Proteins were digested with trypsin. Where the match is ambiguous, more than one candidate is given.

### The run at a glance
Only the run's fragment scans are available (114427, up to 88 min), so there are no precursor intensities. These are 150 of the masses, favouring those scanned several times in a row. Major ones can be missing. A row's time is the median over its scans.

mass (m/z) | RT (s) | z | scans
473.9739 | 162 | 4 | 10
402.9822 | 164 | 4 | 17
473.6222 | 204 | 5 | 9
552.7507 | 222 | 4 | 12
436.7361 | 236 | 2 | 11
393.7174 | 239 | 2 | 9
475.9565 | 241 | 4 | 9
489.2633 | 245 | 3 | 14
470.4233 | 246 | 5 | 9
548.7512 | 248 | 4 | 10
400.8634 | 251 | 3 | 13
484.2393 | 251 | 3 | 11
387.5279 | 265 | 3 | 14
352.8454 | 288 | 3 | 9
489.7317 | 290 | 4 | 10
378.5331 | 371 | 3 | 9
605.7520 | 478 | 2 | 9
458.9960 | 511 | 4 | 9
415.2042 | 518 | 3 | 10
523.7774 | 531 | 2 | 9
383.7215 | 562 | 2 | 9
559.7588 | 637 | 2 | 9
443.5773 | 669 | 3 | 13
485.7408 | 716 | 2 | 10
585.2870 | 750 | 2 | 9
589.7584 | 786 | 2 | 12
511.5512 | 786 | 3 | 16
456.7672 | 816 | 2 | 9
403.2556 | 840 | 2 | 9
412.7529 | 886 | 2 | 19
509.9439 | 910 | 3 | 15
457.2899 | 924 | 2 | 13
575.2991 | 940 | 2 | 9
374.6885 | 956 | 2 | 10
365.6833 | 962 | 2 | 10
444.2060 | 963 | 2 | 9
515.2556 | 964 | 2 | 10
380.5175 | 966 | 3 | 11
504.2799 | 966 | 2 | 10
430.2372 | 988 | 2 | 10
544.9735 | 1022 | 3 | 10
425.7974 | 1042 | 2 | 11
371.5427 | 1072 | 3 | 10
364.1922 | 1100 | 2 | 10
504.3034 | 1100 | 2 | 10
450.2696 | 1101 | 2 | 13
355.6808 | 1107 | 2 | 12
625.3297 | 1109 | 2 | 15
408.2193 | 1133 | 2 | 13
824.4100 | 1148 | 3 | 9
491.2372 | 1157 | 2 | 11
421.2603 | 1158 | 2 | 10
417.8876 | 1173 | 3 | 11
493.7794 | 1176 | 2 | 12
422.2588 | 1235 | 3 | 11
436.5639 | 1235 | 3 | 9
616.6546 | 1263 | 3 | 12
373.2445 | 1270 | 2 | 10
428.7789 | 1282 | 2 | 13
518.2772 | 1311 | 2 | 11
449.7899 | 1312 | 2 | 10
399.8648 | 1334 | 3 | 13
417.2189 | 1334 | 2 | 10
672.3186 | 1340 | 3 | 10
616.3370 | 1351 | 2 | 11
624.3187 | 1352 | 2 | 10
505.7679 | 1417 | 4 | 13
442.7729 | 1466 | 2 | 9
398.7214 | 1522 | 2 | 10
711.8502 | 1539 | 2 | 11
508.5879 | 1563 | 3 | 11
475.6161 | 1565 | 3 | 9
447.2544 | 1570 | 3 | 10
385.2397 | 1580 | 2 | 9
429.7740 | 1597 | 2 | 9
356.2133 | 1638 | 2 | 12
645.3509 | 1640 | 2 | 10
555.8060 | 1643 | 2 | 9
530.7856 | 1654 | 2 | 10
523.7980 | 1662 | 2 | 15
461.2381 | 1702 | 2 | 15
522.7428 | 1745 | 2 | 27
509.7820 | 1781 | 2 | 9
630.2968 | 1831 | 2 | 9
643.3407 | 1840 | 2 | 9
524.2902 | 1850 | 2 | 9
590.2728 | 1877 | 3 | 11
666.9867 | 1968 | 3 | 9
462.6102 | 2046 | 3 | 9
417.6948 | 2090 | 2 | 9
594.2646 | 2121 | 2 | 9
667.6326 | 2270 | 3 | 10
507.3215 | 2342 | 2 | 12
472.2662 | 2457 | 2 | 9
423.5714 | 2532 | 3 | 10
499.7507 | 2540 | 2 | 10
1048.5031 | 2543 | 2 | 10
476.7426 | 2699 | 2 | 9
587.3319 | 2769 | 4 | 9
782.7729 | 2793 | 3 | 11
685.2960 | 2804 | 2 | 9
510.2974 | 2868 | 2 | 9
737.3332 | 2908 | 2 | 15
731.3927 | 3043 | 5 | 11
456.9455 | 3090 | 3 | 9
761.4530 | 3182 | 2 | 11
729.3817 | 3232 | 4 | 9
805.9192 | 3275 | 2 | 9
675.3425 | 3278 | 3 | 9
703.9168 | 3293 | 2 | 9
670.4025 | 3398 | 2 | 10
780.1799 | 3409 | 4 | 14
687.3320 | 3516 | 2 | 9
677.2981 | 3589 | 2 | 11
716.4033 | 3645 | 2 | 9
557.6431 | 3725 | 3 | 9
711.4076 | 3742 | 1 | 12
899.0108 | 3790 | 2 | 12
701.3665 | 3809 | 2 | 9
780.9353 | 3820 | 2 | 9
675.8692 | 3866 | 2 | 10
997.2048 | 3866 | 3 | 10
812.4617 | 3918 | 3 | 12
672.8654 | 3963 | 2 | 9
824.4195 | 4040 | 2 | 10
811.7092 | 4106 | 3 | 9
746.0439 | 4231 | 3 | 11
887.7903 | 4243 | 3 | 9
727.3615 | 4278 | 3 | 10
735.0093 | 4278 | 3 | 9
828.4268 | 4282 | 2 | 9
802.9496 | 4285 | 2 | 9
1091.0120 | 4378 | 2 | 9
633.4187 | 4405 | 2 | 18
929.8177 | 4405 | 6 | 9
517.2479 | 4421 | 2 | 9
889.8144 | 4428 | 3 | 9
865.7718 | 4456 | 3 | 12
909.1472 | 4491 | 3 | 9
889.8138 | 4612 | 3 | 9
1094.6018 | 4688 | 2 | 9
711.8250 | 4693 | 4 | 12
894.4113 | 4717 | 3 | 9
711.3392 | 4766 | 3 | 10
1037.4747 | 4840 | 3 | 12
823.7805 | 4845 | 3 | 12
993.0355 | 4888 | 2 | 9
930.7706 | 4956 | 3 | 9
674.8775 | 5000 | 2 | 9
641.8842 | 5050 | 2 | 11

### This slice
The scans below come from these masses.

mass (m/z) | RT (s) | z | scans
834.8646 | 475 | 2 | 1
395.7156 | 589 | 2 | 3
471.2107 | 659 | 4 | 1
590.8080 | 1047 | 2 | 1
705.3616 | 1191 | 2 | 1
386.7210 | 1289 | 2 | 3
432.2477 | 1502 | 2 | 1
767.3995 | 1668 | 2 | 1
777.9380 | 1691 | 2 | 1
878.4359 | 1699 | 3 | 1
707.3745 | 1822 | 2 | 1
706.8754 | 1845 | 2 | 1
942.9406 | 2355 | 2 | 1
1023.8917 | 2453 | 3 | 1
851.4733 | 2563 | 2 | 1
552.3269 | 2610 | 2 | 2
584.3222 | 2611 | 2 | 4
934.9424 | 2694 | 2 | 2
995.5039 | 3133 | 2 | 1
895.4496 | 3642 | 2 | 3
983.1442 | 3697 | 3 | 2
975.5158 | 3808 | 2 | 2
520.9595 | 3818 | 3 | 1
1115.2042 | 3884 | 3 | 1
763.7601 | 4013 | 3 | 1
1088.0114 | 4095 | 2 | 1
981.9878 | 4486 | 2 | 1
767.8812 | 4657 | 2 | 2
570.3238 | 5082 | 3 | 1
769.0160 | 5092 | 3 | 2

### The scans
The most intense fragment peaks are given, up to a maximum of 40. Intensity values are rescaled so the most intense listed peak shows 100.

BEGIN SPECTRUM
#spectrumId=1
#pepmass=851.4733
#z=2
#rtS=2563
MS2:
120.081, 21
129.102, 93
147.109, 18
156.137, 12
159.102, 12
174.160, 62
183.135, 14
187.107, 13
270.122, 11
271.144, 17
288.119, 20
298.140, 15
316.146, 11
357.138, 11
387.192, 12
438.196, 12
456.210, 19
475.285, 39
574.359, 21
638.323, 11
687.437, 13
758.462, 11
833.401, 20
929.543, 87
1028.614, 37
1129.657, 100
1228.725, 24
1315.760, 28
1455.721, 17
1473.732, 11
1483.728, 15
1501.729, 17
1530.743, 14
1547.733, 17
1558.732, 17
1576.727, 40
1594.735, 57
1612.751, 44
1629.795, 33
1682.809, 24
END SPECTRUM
Sequence: VSEASVTVGNAIVSQIK [confident, 99%]
Explained peaks: 129.102 = y1-H2O | 187.107 = b2 | 288.119 = int(SEA) | 298.140 = b3-H2O | 316.146 = b3 | 387.192 = b4 | 456.210 = b5-H2O | 475.285 = y4 | 574.359 = y5 | 687.437 = y6 | 758.462 = y7 | 929.543 = y9 | 1028.614 = y10 | 1129.657 = y11 | 1228.725 = y12 | 1315.760 = y13

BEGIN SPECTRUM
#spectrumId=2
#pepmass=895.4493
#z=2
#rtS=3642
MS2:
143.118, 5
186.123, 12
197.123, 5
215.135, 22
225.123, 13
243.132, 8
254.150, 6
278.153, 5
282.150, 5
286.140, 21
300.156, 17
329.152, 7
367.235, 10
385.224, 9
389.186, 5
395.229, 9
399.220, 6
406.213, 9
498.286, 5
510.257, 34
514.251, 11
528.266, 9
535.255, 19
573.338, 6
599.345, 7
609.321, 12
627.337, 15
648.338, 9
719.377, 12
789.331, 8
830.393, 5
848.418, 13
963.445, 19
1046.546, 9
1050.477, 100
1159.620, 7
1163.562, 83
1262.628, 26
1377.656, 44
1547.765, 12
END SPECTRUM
Sequence: ELGLDVISDEAIEQMK [confident, 99%]
Explained peaks: 225.123 = b2-H2O | 243.132 = b2 | 278.153 = y2 | 286.140 = int(GLD) | 300.156 = b3 | 389.186 = y3-NH3 | 395.229 = b4-H2O | 406.213 = y3 | 510.257 = b5-H2O | 528.266 = b5 | 535.255 = y4 | 609.321 = b6-H2O | 627.337 = b6 | 648.338 = y5 | 719.377 = y6 | 848.418 = y7 | 963.445 = y8 | 1050.477 = y9 | 1163.562 = y10 | 1262.628 = y11 | 1377.656 = y12 | 1547.765 = y14

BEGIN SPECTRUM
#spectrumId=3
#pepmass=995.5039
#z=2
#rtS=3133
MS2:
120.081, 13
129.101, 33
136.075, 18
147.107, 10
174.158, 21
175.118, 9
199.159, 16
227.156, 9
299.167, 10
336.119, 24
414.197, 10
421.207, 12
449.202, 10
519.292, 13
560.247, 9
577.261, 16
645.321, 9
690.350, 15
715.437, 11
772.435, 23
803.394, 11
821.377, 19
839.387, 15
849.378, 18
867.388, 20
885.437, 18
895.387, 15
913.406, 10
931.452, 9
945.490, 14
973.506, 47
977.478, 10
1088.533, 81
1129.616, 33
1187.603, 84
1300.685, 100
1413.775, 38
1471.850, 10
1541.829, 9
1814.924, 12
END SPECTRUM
Sequence: YDGLQILVDSNGPVGSTVR [probable, 90%]
Explained peaks: 136.075 = immonium Y | 175.118 = y1 | 336.119 = b3 | 414.197 = int(DGLQ) | 421.207 = a4 | 449.202 = b4 | 519.292 = y5 | 577.261 = b5 | 690.350 = b6 | 772.435 = y8 | 973.506 = y10 | 1088.533 = y11 | 1187.603 = y12 | 1300.685 = y13 | 1413.775 = y14 | 1541.829 = y15

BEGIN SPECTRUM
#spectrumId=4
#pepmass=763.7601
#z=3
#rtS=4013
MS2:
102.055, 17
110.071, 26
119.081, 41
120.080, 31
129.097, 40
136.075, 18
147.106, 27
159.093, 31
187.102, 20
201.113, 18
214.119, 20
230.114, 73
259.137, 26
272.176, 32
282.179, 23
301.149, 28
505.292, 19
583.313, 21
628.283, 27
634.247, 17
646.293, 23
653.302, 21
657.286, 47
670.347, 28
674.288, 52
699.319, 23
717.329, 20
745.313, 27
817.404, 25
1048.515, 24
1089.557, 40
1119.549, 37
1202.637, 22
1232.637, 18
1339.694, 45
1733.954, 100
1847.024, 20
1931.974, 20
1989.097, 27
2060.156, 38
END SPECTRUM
Sequence: TQAAALPALIHILQNSTNDGIK [probable, 85%]
Explained peaks: 110.071 = immonium H | 214.119 = int(AAA) | 230.114 = b2 | 282.179 = int(ALP) | 301.149 = b3 | 670.347 = y12++ | 717.329 = y7-NH3 | 1089.557 = y10 | 1202.637 = y11 | 1339.694 = y12 | 1733.954 = y16 | 1847.024 = y17 | 1989.097 = y19 | 2060.156 = y20

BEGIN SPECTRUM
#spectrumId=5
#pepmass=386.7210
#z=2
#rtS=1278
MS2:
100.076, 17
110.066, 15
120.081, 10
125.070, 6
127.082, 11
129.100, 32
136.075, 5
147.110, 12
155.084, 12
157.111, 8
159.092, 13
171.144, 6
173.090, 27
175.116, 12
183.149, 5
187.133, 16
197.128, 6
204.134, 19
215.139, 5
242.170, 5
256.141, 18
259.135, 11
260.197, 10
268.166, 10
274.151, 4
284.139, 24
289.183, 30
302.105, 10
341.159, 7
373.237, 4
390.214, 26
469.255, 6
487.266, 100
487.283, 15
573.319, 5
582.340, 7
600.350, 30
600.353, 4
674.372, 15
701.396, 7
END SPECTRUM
Sequence: ATLPWGK [confident, 99%]
Explained peaks: 129.100 = y1-H2O | 147.110 = y1 | 155.084 = b2-H2O | 159.092 = immonium W | 173.090 = b2 | 197.128 = int(TL-H2O) | 204.134 = y2 | 215.139 = int(TL) | 268.166 = b3-H2O | 284.139 = int(PW) | 341.159 = int(PWG) | 390.214 = y3 | 469.255 = y4-H2O | 487.266 = y4 | 600.350 = y5 | 701.396 = y6

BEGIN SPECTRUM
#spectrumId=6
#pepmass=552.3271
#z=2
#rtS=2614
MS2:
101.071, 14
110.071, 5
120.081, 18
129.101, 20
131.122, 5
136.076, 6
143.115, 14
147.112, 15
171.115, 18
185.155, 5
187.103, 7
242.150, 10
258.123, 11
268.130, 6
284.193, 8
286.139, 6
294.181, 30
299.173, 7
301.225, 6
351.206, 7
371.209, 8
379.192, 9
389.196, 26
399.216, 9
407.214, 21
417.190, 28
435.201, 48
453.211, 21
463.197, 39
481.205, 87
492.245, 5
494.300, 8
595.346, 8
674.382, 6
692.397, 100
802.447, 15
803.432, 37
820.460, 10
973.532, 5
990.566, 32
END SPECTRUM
Sequence: IGIQPTSIFK [confident, 99%]
Explained peaks: 101.071 = immonium Q | 120.081 = immonium F | 129.101 = y1-H2O | 147.112 = y1 | 171.115 = b2 | 242.150 = int(IQ) | 268.130 = int(PTS-H2O) | 284.193 = b3 | 286.139 = int(PTS) | 294.181 = y2 | 299.173 = int(GIQ) | 494.300 = y4 | 595.346 = y5 | 674.382 = y6-H2O | 692.397 = y6 | 802.447 = y7-H2O | 803.432 = y7-NH3 | 820.460 = y7 | 973.532 = y9-NH3 | 990.566 = y9

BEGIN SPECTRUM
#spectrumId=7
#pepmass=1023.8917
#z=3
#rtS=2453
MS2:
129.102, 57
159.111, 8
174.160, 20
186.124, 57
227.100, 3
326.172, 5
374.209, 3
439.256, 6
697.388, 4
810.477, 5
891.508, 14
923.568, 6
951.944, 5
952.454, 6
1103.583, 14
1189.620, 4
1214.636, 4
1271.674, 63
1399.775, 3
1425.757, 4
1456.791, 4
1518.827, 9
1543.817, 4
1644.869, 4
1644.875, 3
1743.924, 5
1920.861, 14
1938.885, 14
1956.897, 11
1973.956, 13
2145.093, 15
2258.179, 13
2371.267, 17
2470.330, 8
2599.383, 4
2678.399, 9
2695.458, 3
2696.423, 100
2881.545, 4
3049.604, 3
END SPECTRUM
Sequence: SVGKPEVLITANDVTSGKPAPDGYLLAAQR at M+2 [confident, 99%]
Explained peaks: 159.111 = a2 | 186.124 = int(GK) | 326.172 = int(PEV) | 439.256 = int(PEVL) | 697.388 = b7 | 810.477 = b8 | 891.508 = y8 | 1103.583 = y10 | 1271.674 = y12 | 1399.775 = y13 | 1456.791 = y14 | 1543.817 = y15 | 1644.869 = y16 | 1743.924 = y17 | 2145.093 = y21 | 2258.179 = y22 | 2371.267 = y23 | 2470.330 = y24 | 2599.383 = y25 | 2678.399 = y26-H2O | 2696.423 = y26 | 2881.545 = y28

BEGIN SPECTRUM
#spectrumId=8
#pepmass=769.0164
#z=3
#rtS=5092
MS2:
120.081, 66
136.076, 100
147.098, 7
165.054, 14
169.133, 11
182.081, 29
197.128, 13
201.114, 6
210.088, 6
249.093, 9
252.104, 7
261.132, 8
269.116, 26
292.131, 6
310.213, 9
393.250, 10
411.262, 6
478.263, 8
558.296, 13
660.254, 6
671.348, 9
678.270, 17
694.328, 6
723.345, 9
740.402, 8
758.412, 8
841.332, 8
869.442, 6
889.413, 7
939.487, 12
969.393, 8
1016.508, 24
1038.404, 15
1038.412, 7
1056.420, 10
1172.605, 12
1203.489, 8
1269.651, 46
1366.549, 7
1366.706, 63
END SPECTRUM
Sequence: FGDSAAEYQSFYPVLTM(ox)LSY [likely, 75%] or FGDSAAEYQSFYP(ox)VLTMLSY [unlikely, 15%]
Explained peaks (first sequence): 120.081 = immonium F | 136.076 = immonium Y | 169.133 = int(PV-CO) | 182.081 = y1 | 197.128 = int(PV) | 269.116 = y2 | 292.131 = a3 | 310.213 = int(PVL) | 411.262 = int(PVLT) | 558.296 = int(PVLTM(ox)) | 660.254 = b7-H2O | 678.270 = b7 | 841.332 = b8 | 939.487 = y8 | 969.393 = b9 | 1038.412 = b10-H2O | 1056.420 = b10 | 1203.489 = b11 | 1366.549 = b12

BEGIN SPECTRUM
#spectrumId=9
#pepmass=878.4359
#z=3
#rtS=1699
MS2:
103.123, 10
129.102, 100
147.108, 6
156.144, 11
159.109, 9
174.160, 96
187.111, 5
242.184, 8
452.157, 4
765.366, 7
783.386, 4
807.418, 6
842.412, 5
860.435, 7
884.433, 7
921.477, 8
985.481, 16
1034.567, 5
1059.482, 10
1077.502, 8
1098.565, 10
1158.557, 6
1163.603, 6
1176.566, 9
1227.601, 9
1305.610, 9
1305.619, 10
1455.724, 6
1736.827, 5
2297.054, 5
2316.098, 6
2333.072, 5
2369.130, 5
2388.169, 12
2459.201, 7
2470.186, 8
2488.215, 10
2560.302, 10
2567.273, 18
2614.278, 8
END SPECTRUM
Sequence: SVYDSRGNPTVEVELTTEKGM(ox)FR at M+2 [probable, 90%]
Explained peaks: 187.111 = b2 | 783.386 = y6 | 884.433 = y7 | 921.477 = y8-CH4SO | 985.481 = y8 | 1034.567 = y9-CH4SO | 1059.482 = b10-H2O | 1077.502 = b10 | 1098.565 = y9 | 1158.557 = b11-H2O | 1163.603 = y10-CH4SO | 1176.566 = b11 | 1227.601 = y10 | 1305.610 = b12 | 1455.724 = y12

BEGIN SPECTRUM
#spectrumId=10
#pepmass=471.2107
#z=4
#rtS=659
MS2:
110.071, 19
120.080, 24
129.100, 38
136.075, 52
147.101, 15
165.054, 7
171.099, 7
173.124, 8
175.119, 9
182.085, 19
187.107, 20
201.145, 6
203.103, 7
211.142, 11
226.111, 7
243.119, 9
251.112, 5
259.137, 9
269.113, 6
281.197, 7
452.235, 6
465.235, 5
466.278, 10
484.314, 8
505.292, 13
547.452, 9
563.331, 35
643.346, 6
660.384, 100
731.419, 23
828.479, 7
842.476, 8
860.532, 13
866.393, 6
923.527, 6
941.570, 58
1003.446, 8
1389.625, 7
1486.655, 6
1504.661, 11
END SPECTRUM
Sequence: YDVDGTIDHNYHYNR [probable, 90%]
Explained peaks: 110.071 = immonium H | 136.075 = immonium Y | 175.119 = y1 | 866.393 = y6 | 1003.446 = y7 | 1389.625 = y11 | 1486.655 = y12-H2O | 1504.661 = y12

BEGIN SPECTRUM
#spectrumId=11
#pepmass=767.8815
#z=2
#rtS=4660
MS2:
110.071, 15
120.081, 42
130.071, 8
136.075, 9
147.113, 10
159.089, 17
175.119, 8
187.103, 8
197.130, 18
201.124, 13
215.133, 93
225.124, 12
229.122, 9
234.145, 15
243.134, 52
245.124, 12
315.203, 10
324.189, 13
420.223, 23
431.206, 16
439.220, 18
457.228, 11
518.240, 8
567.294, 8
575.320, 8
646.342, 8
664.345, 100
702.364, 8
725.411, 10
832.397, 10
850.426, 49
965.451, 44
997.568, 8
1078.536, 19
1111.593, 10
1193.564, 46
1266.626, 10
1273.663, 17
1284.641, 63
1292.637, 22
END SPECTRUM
Sequence: ELVDIDWPFWSK [confident, 99%]
Explained peaks: 120.081 = immonium F | 147.113 = y1 | 159.089 = immonium W | 225.124 = b2-H2O | 234.145 = y2 | 243.134 = b2 | 324.189 = b3-H2O | 420.223 = y3 | 431.206 = int(WPF) | 439.220 = b4-H2O | 457.228 = b4 | 518.240 = int(PFWS) | 567.294 = y4 | 664.345 = y5 | 850.426 = y6 | 965.451 = y7 | 1078.536 = y8 | 1193.564 = y9 | 1292.637 = y10

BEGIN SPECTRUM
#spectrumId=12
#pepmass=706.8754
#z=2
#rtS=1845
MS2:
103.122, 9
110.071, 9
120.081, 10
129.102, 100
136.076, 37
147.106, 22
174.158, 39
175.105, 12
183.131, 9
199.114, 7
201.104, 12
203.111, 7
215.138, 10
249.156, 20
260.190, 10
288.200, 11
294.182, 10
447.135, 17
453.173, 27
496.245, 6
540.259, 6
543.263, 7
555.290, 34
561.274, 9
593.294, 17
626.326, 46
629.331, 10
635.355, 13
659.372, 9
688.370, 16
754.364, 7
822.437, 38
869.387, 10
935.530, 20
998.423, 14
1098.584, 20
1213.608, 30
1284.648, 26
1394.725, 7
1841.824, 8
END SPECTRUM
Sequence: KADYIYIEEIR [confident, 99%]
Explained peaks: 136.076 = immonium Y | 288.200 = y2 | 659.372 = y5 | 822.437 = y6 | 935.530 = y7 | 1098.584 = y8 | 1213.608 = y9 | 1284.648 = y10

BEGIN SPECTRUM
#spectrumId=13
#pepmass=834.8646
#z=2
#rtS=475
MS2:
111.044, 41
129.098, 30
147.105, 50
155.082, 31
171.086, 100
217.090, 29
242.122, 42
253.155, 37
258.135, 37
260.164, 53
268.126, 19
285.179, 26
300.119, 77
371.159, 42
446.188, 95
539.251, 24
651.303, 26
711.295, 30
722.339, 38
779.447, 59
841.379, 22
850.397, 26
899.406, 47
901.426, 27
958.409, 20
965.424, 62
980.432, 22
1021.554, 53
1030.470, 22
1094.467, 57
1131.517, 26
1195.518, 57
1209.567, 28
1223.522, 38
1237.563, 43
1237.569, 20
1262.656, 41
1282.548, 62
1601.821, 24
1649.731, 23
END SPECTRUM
Sequence: IGSESTEDQAM(ox)EDIK [confident, 99%]
Explained peaks: 651.303 = y5 | 722.339 = y6 | 850.397 = y7 | 901.426 = y8-CH4SO | 965.424 = y8 | 1030.470 = y9-CH4SO | 1094.467 = y9 | 1131.517 = y10-CH4SO | 1195.518 = y10 | 1282.548 = y11

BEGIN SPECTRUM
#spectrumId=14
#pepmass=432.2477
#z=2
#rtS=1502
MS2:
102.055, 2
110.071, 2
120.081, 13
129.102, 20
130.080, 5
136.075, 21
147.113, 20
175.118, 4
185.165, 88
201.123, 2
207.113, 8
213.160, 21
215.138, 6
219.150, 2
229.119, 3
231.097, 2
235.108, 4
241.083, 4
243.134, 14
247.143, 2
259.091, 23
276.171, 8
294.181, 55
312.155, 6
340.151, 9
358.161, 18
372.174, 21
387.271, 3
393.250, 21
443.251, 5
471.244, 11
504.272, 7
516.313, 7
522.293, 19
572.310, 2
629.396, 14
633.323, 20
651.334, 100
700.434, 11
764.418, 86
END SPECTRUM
Sequence: VLEEVFK [confident, 99%]
Explained peaks: 102.055 = immonium E | 120.081 = immonium F | 129.102 = y1-H2O | 147.113 = y1 | 185.165 = a2 | 201.123 = int(EV-CO) | 213.160 = b2 | 215.138 = int(LE-CO) | 219.150 = int(VF-CO) | 229.119 = int(EV) | 231.097 = int(EE-CO) | 241.083 = int(EE-H2O) | 243.134 = int(LE) | 247.143 = int(VF) | 259.091 = int(EE) | 276.171 = y2-H2O | 294.181 = y2 | 340.151 = int(EEV-H2O) | 358.161 = int(EEV) | 372.174 = int(LEE) | 393.250 = y3 | 443.251 = a4 | 471.244 = b4 | 522.293 = y4 | 633.323 = y5-H2O | 651.334 = y5 | 764.418 = y6
Looks chimeric with: YALEVIR (2+), giving 175.118 = y1 | 235.108 = b2 | 387.271 = y3 | 516.313 = y4 | 629.396 = y5 | 700.434 = y6

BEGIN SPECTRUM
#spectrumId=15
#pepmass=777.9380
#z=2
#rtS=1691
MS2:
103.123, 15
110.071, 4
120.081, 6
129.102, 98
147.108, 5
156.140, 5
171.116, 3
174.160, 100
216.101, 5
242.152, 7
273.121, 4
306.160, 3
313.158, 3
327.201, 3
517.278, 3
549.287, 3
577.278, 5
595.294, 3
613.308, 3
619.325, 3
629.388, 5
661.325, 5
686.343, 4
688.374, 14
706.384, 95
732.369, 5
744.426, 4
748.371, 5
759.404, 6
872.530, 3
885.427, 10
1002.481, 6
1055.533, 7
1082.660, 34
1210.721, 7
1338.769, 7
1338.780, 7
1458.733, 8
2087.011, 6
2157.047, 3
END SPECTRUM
Sequence: SQGAGAPLKDIEIVR at M+1 [probable, 90%]
Explained peaks: 216.101 = b2 | 273.121 = b3 | 629.388 = y5 | 744.426 = y6 | 872.530 = y7 | 1082.660 = y9 | 1210.721 = y11 | 1338.769 = y13

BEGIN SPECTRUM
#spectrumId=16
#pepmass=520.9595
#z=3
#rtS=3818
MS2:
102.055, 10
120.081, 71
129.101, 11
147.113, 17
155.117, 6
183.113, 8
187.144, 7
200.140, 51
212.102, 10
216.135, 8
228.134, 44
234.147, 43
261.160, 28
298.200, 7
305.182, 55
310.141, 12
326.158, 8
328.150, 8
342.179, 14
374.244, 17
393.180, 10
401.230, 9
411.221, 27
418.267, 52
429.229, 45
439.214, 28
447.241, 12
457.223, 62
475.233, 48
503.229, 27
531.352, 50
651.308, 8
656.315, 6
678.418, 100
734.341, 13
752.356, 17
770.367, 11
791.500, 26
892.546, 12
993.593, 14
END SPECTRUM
Sequence: NLNPETTLFLIASK [confident, 99%]
Explained peaks: 102.055 = immonium E | 120.081 = immonium F | 129.101 = y1-H2O | 147.113 = y1 | 200.140 = a2 | 212.102 = int(NP) | 216.135 = y2-H2O | 228.134 = b2 | 234.147 = y2 | 261.160 = int(LF) | 305.182 = y3 | 310.141 = int(PET-H2O) | 328.150 = int(PET) | 342.179 = b3 | 374.244 = int(LFL) | 418.267 = y4 | 531.352 = y5 | 651.308 = b6-H2O | 678.418 = y6 | 752.356 = b7-H2O | 770.367 = b7 | 791.500 = y7 | 892.546 = y8 | 993.593 = y9

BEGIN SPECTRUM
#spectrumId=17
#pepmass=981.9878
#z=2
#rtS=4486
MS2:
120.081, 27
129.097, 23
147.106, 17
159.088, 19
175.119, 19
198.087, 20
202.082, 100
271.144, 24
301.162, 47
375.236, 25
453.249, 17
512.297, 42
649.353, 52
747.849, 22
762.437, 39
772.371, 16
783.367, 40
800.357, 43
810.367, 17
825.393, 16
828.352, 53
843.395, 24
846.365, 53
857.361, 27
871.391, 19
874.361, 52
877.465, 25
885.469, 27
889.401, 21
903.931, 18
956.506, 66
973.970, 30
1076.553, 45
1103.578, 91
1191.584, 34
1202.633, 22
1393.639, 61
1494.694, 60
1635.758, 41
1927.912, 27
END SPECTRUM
Sequence: GTGLAATAEDAQDIHHSIR [probable, 90%]
Explained peaks: 175.119 = y1 | 198.087 = b3-H2O | 375.236 = y3 | 453.249 = b6-H2O | 512.297 = y4 | 649.353 = y5 | 762.437 = y6 | 877.465 = y7 | 1076.553 = y9 | 1191.584 = y10

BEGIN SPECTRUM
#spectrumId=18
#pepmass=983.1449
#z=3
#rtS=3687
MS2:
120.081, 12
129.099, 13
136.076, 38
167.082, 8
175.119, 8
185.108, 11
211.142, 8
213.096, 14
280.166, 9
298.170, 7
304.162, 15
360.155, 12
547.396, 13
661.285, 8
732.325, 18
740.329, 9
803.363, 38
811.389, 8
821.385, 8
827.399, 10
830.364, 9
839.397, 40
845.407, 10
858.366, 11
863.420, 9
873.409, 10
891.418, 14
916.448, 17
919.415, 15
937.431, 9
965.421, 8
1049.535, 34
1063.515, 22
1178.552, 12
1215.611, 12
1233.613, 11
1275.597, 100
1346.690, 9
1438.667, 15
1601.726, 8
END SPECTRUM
Sequence: KEMSTYVPLPSIYYPDFIAANQDER [confident, 99%]
Explained peaks: 120.081 = immonium F | 136.076 = immonium Y | 175.119 = y1 | 211.142 = int(PL) | 304.162 = y2 | 360.155 = int(PDF) | 661.285 = y5 | 732.325 = y6 | 740.329 = b6 | 803.363 = y7 | 821.385 = b7-H2O | 839.397 = b7 | 916.448 = y8 | 919.415 = b8-NH3 | 1049.535 = b9 | 1063.515 = y9 | 1178.552 = y10 | 1215.611 = b11-H2O | 1233.613 = b11 | 1275.597 = y11 | 1346.690 = b12 | 1438.667 = y12 | 1601.726 = y13

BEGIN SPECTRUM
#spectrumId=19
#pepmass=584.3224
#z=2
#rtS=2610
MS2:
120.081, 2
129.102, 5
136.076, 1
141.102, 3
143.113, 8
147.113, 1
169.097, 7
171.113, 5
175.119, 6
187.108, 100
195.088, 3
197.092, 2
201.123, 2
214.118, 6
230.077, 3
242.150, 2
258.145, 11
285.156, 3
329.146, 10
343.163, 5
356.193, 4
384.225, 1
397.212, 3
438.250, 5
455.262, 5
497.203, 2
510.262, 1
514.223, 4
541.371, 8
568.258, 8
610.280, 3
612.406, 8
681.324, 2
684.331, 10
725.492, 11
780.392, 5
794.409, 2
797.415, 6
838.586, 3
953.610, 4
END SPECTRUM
Sequence: AVANVNDIIAPA [confident, 99%]
Explained peaks: 169.097 = y2-H2O | 171.113 = b2 | 187.108 = y2 | 214.118 = int(NV) | 230.077 = int(ND) | 242.150 = b3 | 258.145 = y3 | 285.156 = int(VAN) | 329.146 = int(VND) | 343.163 = int(NDI) | 356.193 = b4 | 384.225 = int(VANV) | 455.262 = b5 | 684.331 = b7 | 780.392 = b8-NH3 | 797.415 = b8

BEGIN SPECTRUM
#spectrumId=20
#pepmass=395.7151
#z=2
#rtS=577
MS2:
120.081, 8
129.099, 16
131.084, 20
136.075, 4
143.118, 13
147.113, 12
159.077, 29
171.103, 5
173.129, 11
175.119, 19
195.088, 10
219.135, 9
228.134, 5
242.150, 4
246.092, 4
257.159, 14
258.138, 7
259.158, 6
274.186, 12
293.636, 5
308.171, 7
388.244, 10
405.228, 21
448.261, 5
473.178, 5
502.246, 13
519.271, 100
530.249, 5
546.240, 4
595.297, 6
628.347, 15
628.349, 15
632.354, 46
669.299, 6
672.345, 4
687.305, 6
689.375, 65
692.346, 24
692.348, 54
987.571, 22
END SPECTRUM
Sequence: TGLNMVR [confident, 99%]
Explained peaks: 159.077 = b2 | 175.119 = y1 | 228.134 = int(LN) | 246.092 = int(NM) | 257.159 = y2-NH3 | 274.186 = y2 | 308.171 = y5-NH3++ | 405.228 = y3 | 502.246 = y4-NH3 | 519.271 = y4 | 632.354 = y5 | 672.345 = y6-NH3 | 689.375 = y6

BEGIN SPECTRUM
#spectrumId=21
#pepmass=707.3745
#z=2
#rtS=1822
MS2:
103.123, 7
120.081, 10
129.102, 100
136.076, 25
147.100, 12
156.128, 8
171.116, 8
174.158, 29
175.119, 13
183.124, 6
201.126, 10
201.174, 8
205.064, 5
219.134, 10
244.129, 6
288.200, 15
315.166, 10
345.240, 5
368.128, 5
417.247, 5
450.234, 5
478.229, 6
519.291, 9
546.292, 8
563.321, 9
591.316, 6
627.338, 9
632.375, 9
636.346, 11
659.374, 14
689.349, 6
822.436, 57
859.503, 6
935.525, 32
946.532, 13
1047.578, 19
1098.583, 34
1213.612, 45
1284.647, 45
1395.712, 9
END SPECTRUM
Sequence: KADYIYIEEIR at M+1 [confident, 99%]
Explained peaks: 136.076 = immonium Y | 175.119 = y1 | 288.200 = y2 | 315.166 = b3 | 417.247 = y3 | 450.234 = a4 | 478.229 = b4 | 546.292 = y4 | 563.321 = a5 | 591.316 = b5 | 659.374 = y5 | 822.436 = y6 | 935.525 = y7 | 1098.583 = y8 | 1213.612 = y9 | 1284.647 = y10

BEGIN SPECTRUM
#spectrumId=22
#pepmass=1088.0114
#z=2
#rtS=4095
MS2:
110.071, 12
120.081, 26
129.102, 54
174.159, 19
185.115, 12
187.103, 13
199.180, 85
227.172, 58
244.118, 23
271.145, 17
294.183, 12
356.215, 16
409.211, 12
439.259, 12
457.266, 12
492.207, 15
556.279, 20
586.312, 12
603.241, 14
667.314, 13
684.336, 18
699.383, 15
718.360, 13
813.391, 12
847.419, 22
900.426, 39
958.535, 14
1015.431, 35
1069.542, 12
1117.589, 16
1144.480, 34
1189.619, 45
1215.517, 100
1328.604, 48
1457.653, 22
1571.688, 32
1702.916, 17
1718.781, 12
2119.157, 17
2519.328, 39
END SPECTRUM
Sequence: LIETFNEIAEDSEQFDKF [confident, 99%]
Explained peaks: 120.081 = immonium F | 199.180 = a2 | 227.172 = b2 | 294.183 = y2 | 356.215 = b3 | 409.211 = y3 | 439.259 = b4-H2O | 457.266 = b4 | 492.207 = int(ETFN) | 556.279 = y4 | 667.314 = y5-NH3 | 684.336 = y5 | 813.391 = y6 | 847.419 = b7 | 900.426 = y7 | 1015.431 = y8 | 1144.480 = y9 | 1215.517 = y10 | 1328.604 = y11 | 1457.653 = y12 | 1571.688 = y13 | 1718.781 = y14

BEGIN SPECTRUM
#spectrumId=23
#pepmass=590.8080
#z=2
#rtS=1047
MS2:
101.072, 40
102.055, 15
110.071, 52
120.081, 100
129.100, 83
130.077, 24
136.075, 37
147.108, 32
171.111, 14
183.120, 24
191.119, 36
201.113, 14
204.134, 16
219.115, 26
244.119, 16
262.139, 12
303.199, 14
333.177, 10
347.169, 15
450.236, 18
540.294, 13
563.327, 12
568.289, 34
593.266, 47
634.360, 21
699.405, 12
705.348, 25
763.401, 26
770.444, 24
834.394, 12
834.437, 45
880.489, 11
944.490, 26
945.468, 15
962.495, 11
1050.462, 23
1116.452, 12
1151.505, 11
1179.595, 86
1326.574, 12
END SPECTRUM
Sequence: FAQAEALM(ox)VGK [confident, 99%]
Explained peaks: 101.072 = immonium Q | 102.055 = immonium E | 120.081 = immonium F | 191.119 = a2 | 204.134 = y2 | 219.115 = b2 | 303.199 = y3 | 347.169 = b3 | 450.236 = y4 | 563.327 = y5 | 634.360 = y6 | 699.405 = y7-CH4SO | 763.401 = y7 | 770.444 = y8-CH4SO | 834.437 = y8 | 944.490 = y9-H2O | 945.468 = y9-NH3 | 962.495 = y9

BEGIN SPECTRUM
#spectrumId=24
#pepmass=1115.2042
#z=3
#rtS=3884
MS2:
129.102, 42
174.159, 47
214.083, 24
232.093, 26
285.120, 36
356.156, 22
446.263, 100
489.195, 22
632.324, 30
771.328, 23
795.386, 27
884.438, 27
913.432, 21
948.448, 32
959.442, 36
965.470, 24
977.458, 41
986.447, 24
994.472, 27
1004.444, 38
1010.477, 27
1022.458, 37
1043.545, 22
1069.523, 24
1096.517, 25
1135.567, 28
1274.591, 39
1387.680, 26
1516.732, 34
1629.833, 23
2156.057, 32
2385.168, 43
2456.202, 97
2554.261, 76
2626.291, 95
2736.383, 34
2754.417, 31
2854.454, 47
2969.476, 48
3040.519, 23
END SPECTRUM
Sequence: SGSAADTQAVADIVQYHLELYTSQYGEPTTK [confident, 99%]
Explained peaks: 129.102 = y1-H2O | 214.083 = b3-H2O | 232.093 = b3 | 285.120 = b4-H2O | 356.156 = b5-H2O | 446.263 = y4 | 489.195 = b6 | 632.324 = y6 | 771.328 = b9-H2O | 795.386 = y7 | 959.442 = b11 | 965.470 = y16++ | 1010.477 = y9 | 1135.567 = y19++ | 1274.591 = y11 | 1387.680 = y12 | 1516.732 = y13 | 1629.833 = y14 | 2385.168 = y20 | 2456.202 = y21 | 2626.291 = y23 | 2736.383 = y24-H2O

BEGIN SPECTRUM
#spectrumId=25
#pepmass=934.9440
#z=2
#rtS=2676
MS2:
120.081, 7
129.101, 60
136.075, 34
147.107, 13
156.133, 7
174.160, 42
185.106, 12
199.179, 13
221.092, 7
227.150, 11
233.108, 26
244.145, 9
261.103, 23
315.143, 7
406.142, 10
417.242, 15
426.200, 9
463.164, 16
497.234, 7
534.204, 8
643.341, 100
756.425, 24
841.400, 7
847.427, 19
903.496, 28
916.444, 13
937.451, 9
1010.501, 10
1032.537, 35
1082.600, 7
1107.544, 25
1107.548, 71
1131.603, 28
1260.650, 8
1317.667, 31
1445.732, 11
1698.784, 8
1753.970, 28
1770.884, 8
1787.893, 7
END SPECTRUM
Sequence: EMYGAGEVEFLPEAQAK [confident, 99%]
Explained peaks: 120.081 = immonium F | 129.101 = y1-H2O | 136.075 = immonium Y | 221.092 = int(YG) | 406.142 = b3-H2O | 417.242 = y4 | 426.200 = int(PEAQ) | 463.164 = b4-H2O | 497.234 = int(PEAQA) | 534.204 = b5-H2O | 643.341 = y6 | 756.425 = y7 | 903.496 = y8 | 1032.537 = y9 | 1131.603 = y10 | 1260.650 = y11 | 1317.667 = y12 | 1445.732 = y14

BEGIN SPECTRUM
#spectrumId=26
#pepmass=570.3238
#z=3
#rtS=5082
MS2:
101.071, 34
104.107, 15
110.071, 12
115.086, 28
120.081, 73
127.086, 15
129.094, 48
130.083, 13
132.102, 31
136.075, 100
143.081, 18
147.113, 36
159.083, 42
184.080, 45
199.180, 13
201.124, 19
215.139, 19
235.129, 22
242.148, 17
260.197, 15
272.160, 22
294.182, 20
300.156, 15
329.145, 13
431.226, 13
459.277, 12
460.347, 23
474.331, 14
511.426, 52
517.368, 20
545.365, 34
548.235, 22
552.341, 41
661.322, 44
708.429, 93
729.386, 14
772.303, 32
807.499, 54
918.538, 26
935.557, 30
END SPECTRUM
Sequence: VTAM(ox)ELLQVYATILK [confident, 99%]
Explained peaks: 101.071 = immonium Q | 136.075 = immonium Y | 147.113 = y1 | 201.124 = b2 | 215.139 = int(TI) | 242.148 = int(LQ) | 260.197 = y2 | 272.160 = b3 | 459.277 = y8-H2O++ | 474.331 = y4 | 545.365 = y5 | 548.235 = b5 | 661.322 = b6 | 708.429 = y6 | 807.499 = y7 | 918.538 = y8-NH3 | 935.557 = y8

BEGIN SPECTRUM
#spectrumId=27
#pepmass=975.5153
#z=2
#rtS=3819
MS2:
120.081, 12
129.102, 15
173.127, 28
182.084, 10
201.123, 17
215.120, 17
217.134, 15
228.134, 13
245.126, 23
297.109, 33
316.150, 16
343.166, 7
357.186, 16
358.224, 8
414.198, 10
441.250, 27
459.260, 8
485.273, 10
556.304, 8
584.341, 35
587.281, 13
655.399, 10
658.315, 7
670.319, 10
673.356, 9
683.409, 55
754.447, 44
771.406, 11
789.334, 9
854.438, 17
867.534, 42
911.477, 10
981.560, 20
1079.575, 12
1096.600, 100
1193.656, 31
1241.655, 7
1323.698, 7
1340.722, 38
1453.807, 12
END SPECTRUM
Sequence: KNIEVVAINDPFITVDY [confident, 99%]
Explained peaks: 120.081 = immonium F | 173.127 = int(TV-CO) | 182.084 = y1 | 201.123 = int(TV) | 228.134 = int(NI) | 297.109 = y2 | 316.150 = int(TVD) | 414.198 = int(AIND) | 459.260 = int(PFIT) | 485.273 = b4 | 584.341 = b5 | 673.356 = int(PFITVD) | 683.409 = b6 | 754.447 = b7 | 854.438 = y7 | 867.534 = b8 | 1079.575 = b10-NH3 | 1096.600 = b10 | 1193.656 = b11 | 1323.698 = b12-NH3 | 1340.722 = b12 | 1453.807 = b13

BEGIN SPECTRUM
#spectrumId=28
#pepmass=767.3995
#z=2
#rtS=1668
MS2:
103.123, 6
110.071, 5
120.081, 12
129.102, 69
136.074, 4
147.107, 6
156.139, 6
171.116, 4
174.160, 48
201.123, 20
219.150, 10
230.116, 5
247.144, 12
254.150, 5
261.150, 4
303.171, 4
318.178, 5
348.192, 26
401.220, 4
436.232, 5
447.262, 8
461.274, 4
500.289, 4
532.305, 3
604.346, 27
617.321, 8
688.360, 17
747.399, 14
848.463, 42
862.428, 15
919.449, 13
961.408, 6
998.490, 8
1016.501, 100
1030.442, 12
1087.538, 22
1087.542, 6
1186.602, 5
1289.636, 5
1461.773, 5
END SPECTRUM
Sequence: TVFVAPGN(deam)GGTASLGGK [confident, 99%]
Explained peaks: 120.081 = immonium F | 129.102 = y1-H2O | 201.123 = b2 | 219.150 = int(VF-CO) | 247.144 = int(VF) | 348.192 = b3 | 447.262 = b4 | 461.274 = y5 | 500.289 = b5-H2O | 532.305 = y6 | 747.399 = y9 | 862.428 = y10 | 919.449 = y11 | 998.490 = y12-H2O | 1016.501 = y12 | 1087.538 = y13 | 1186.602 = y14

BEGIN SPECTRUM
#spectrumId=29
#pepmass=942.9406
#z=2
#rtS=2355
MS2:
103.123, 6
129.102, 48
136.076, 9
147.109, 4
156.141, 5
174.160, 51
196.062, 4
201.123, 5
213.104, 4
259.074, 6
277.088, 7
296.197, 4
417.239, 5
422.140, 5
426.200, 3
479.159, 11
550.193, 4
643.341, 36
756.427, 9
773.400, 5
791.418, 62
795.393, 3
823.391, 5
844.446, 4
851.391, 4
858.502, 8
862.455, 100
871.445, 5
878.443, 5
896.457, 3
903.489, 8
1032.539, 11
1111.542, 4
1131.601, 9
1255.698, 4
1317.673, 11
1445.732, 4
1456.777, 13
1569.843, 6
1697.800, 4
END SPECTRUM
Against scan 25, the neutral mass is about 15.99 Da heavier. Recurring here: that scan's y6, y7, y8, y9, y10, y12 and y14.
Sequence: EM(ox)YGAGEVEFLPEAQAK [confident, 99%]
Explained peaks: 129.102 = y1-H2O | 136.076 = immonium Y | 201.123 = y2-NH3 | 259.074 = b2-H2O | 277.088 = b2 | 422.140 = b3-H2O | 426.200 = int(PEAQ) | 479.159 = b4-H2O | 550.193 = b5-H2O | 643.341 = y6 | 756.427 = y7 | 903.489 = y8 | 1032.539 = y9 | 1131.601 = y10 | 1317.673 = y12 | 1445.732 = y14

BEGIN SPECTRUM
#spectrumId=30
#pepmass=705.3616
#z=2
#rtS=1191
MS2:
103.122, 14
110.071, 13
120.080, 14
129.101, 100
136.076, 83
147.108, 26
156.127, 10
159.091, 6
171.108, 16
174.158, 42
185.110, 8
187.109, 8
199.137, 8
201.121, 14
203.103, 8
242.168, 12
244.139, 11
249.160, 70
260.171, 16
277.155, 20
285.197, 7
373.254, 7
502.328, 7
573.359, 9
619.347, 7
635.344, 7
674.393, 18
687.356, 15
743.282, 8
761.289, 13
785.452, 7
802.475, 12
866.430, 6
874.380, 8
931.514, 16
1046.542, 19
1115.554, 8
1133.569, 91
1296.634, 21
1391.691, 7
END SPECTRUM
Sequence: IYSDEQTAEIIK [confident, 99%]
Explained peaks: 136.076 = immonium Y | 249.160 = a2 | 277.155 = b2 | 502.328 = y4 | 573.359 = y5 | 785.452 = y7-NH3 | 802.475 = y7 | 931.514 = y8 | 1046.542 = y9 | 1115.554 = y10-H2O | 1133.569 = y10 | 1296.634 = y11

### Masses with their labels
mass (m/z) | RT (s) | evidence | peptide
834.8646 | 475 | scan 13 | IGSESTEDQAM(ox)EDIK
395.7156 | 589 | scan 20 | TGLNMVR
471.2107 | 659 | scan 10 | YDVDGTIDHNYHYNR
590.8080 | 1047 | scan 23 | FAQAEALM(ox)VGK
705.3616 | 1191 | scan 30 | IYSDEQTAEIIK
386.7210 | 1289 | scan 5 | ATLPWGK
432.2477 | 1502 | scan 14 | VLEEVFK
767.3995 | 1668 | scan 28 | TVFVAPGN(deam)GGTASLGGK
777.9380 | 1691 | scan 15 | SQGAGAPLKDIEIVR at M+1
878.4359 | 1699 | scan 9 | SVYDSRGNPTVEVELTTEKGM(ox)FR at M+2
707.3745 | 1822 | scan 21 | KADYIYIEEIR at M+1
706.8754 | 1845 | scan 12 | KADYIYIEEIR
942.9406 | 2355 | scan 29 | EM(ox)YGAGEVEFLPEAQAK
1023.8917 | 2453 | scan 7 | SVGKPEVLITANDVTSGKPAPDGYLLAAQR at M+2
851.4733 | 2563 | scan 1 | VSEASVTVGNAIVSQIK
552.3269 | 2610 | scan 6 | IGIQPTSIFK
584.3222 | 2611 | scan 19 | AVANVNDIIAPA
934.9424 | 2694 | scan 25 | EMYGAGEVEFLPEAQAK
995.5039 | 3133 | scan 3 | YDGLQILVDSNGPVGSTVR
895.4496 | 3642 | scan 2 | ELGLDVISDEAIEQMK
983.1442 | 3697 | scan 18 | KEMSTYVPLPSIYYPDFIAANQDER
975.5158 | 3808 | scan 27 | KNIEVVAINDPFITVDY
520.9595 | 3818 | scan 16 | NLNPETTLFLIASK
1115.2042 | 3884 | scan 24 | SGSAADTQAVADIVQYHLELYTSQYGEPTTK
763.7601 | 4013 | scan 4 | TQAAALPALIHILQNSTNDGIK
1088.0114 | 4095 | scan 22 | LIETFNEIAEDSEQFDKF
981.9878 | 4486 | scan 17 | GTGLAATAEDAQDIHHSIR
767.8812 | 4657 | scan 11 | ELVDIDWPFWSK
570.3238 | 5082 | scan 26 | VTAM(ox)ELLQVYATILK
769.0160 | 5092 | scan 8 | FGDSAAEYQSFYPVLTM(ox)LSY (site uncertain)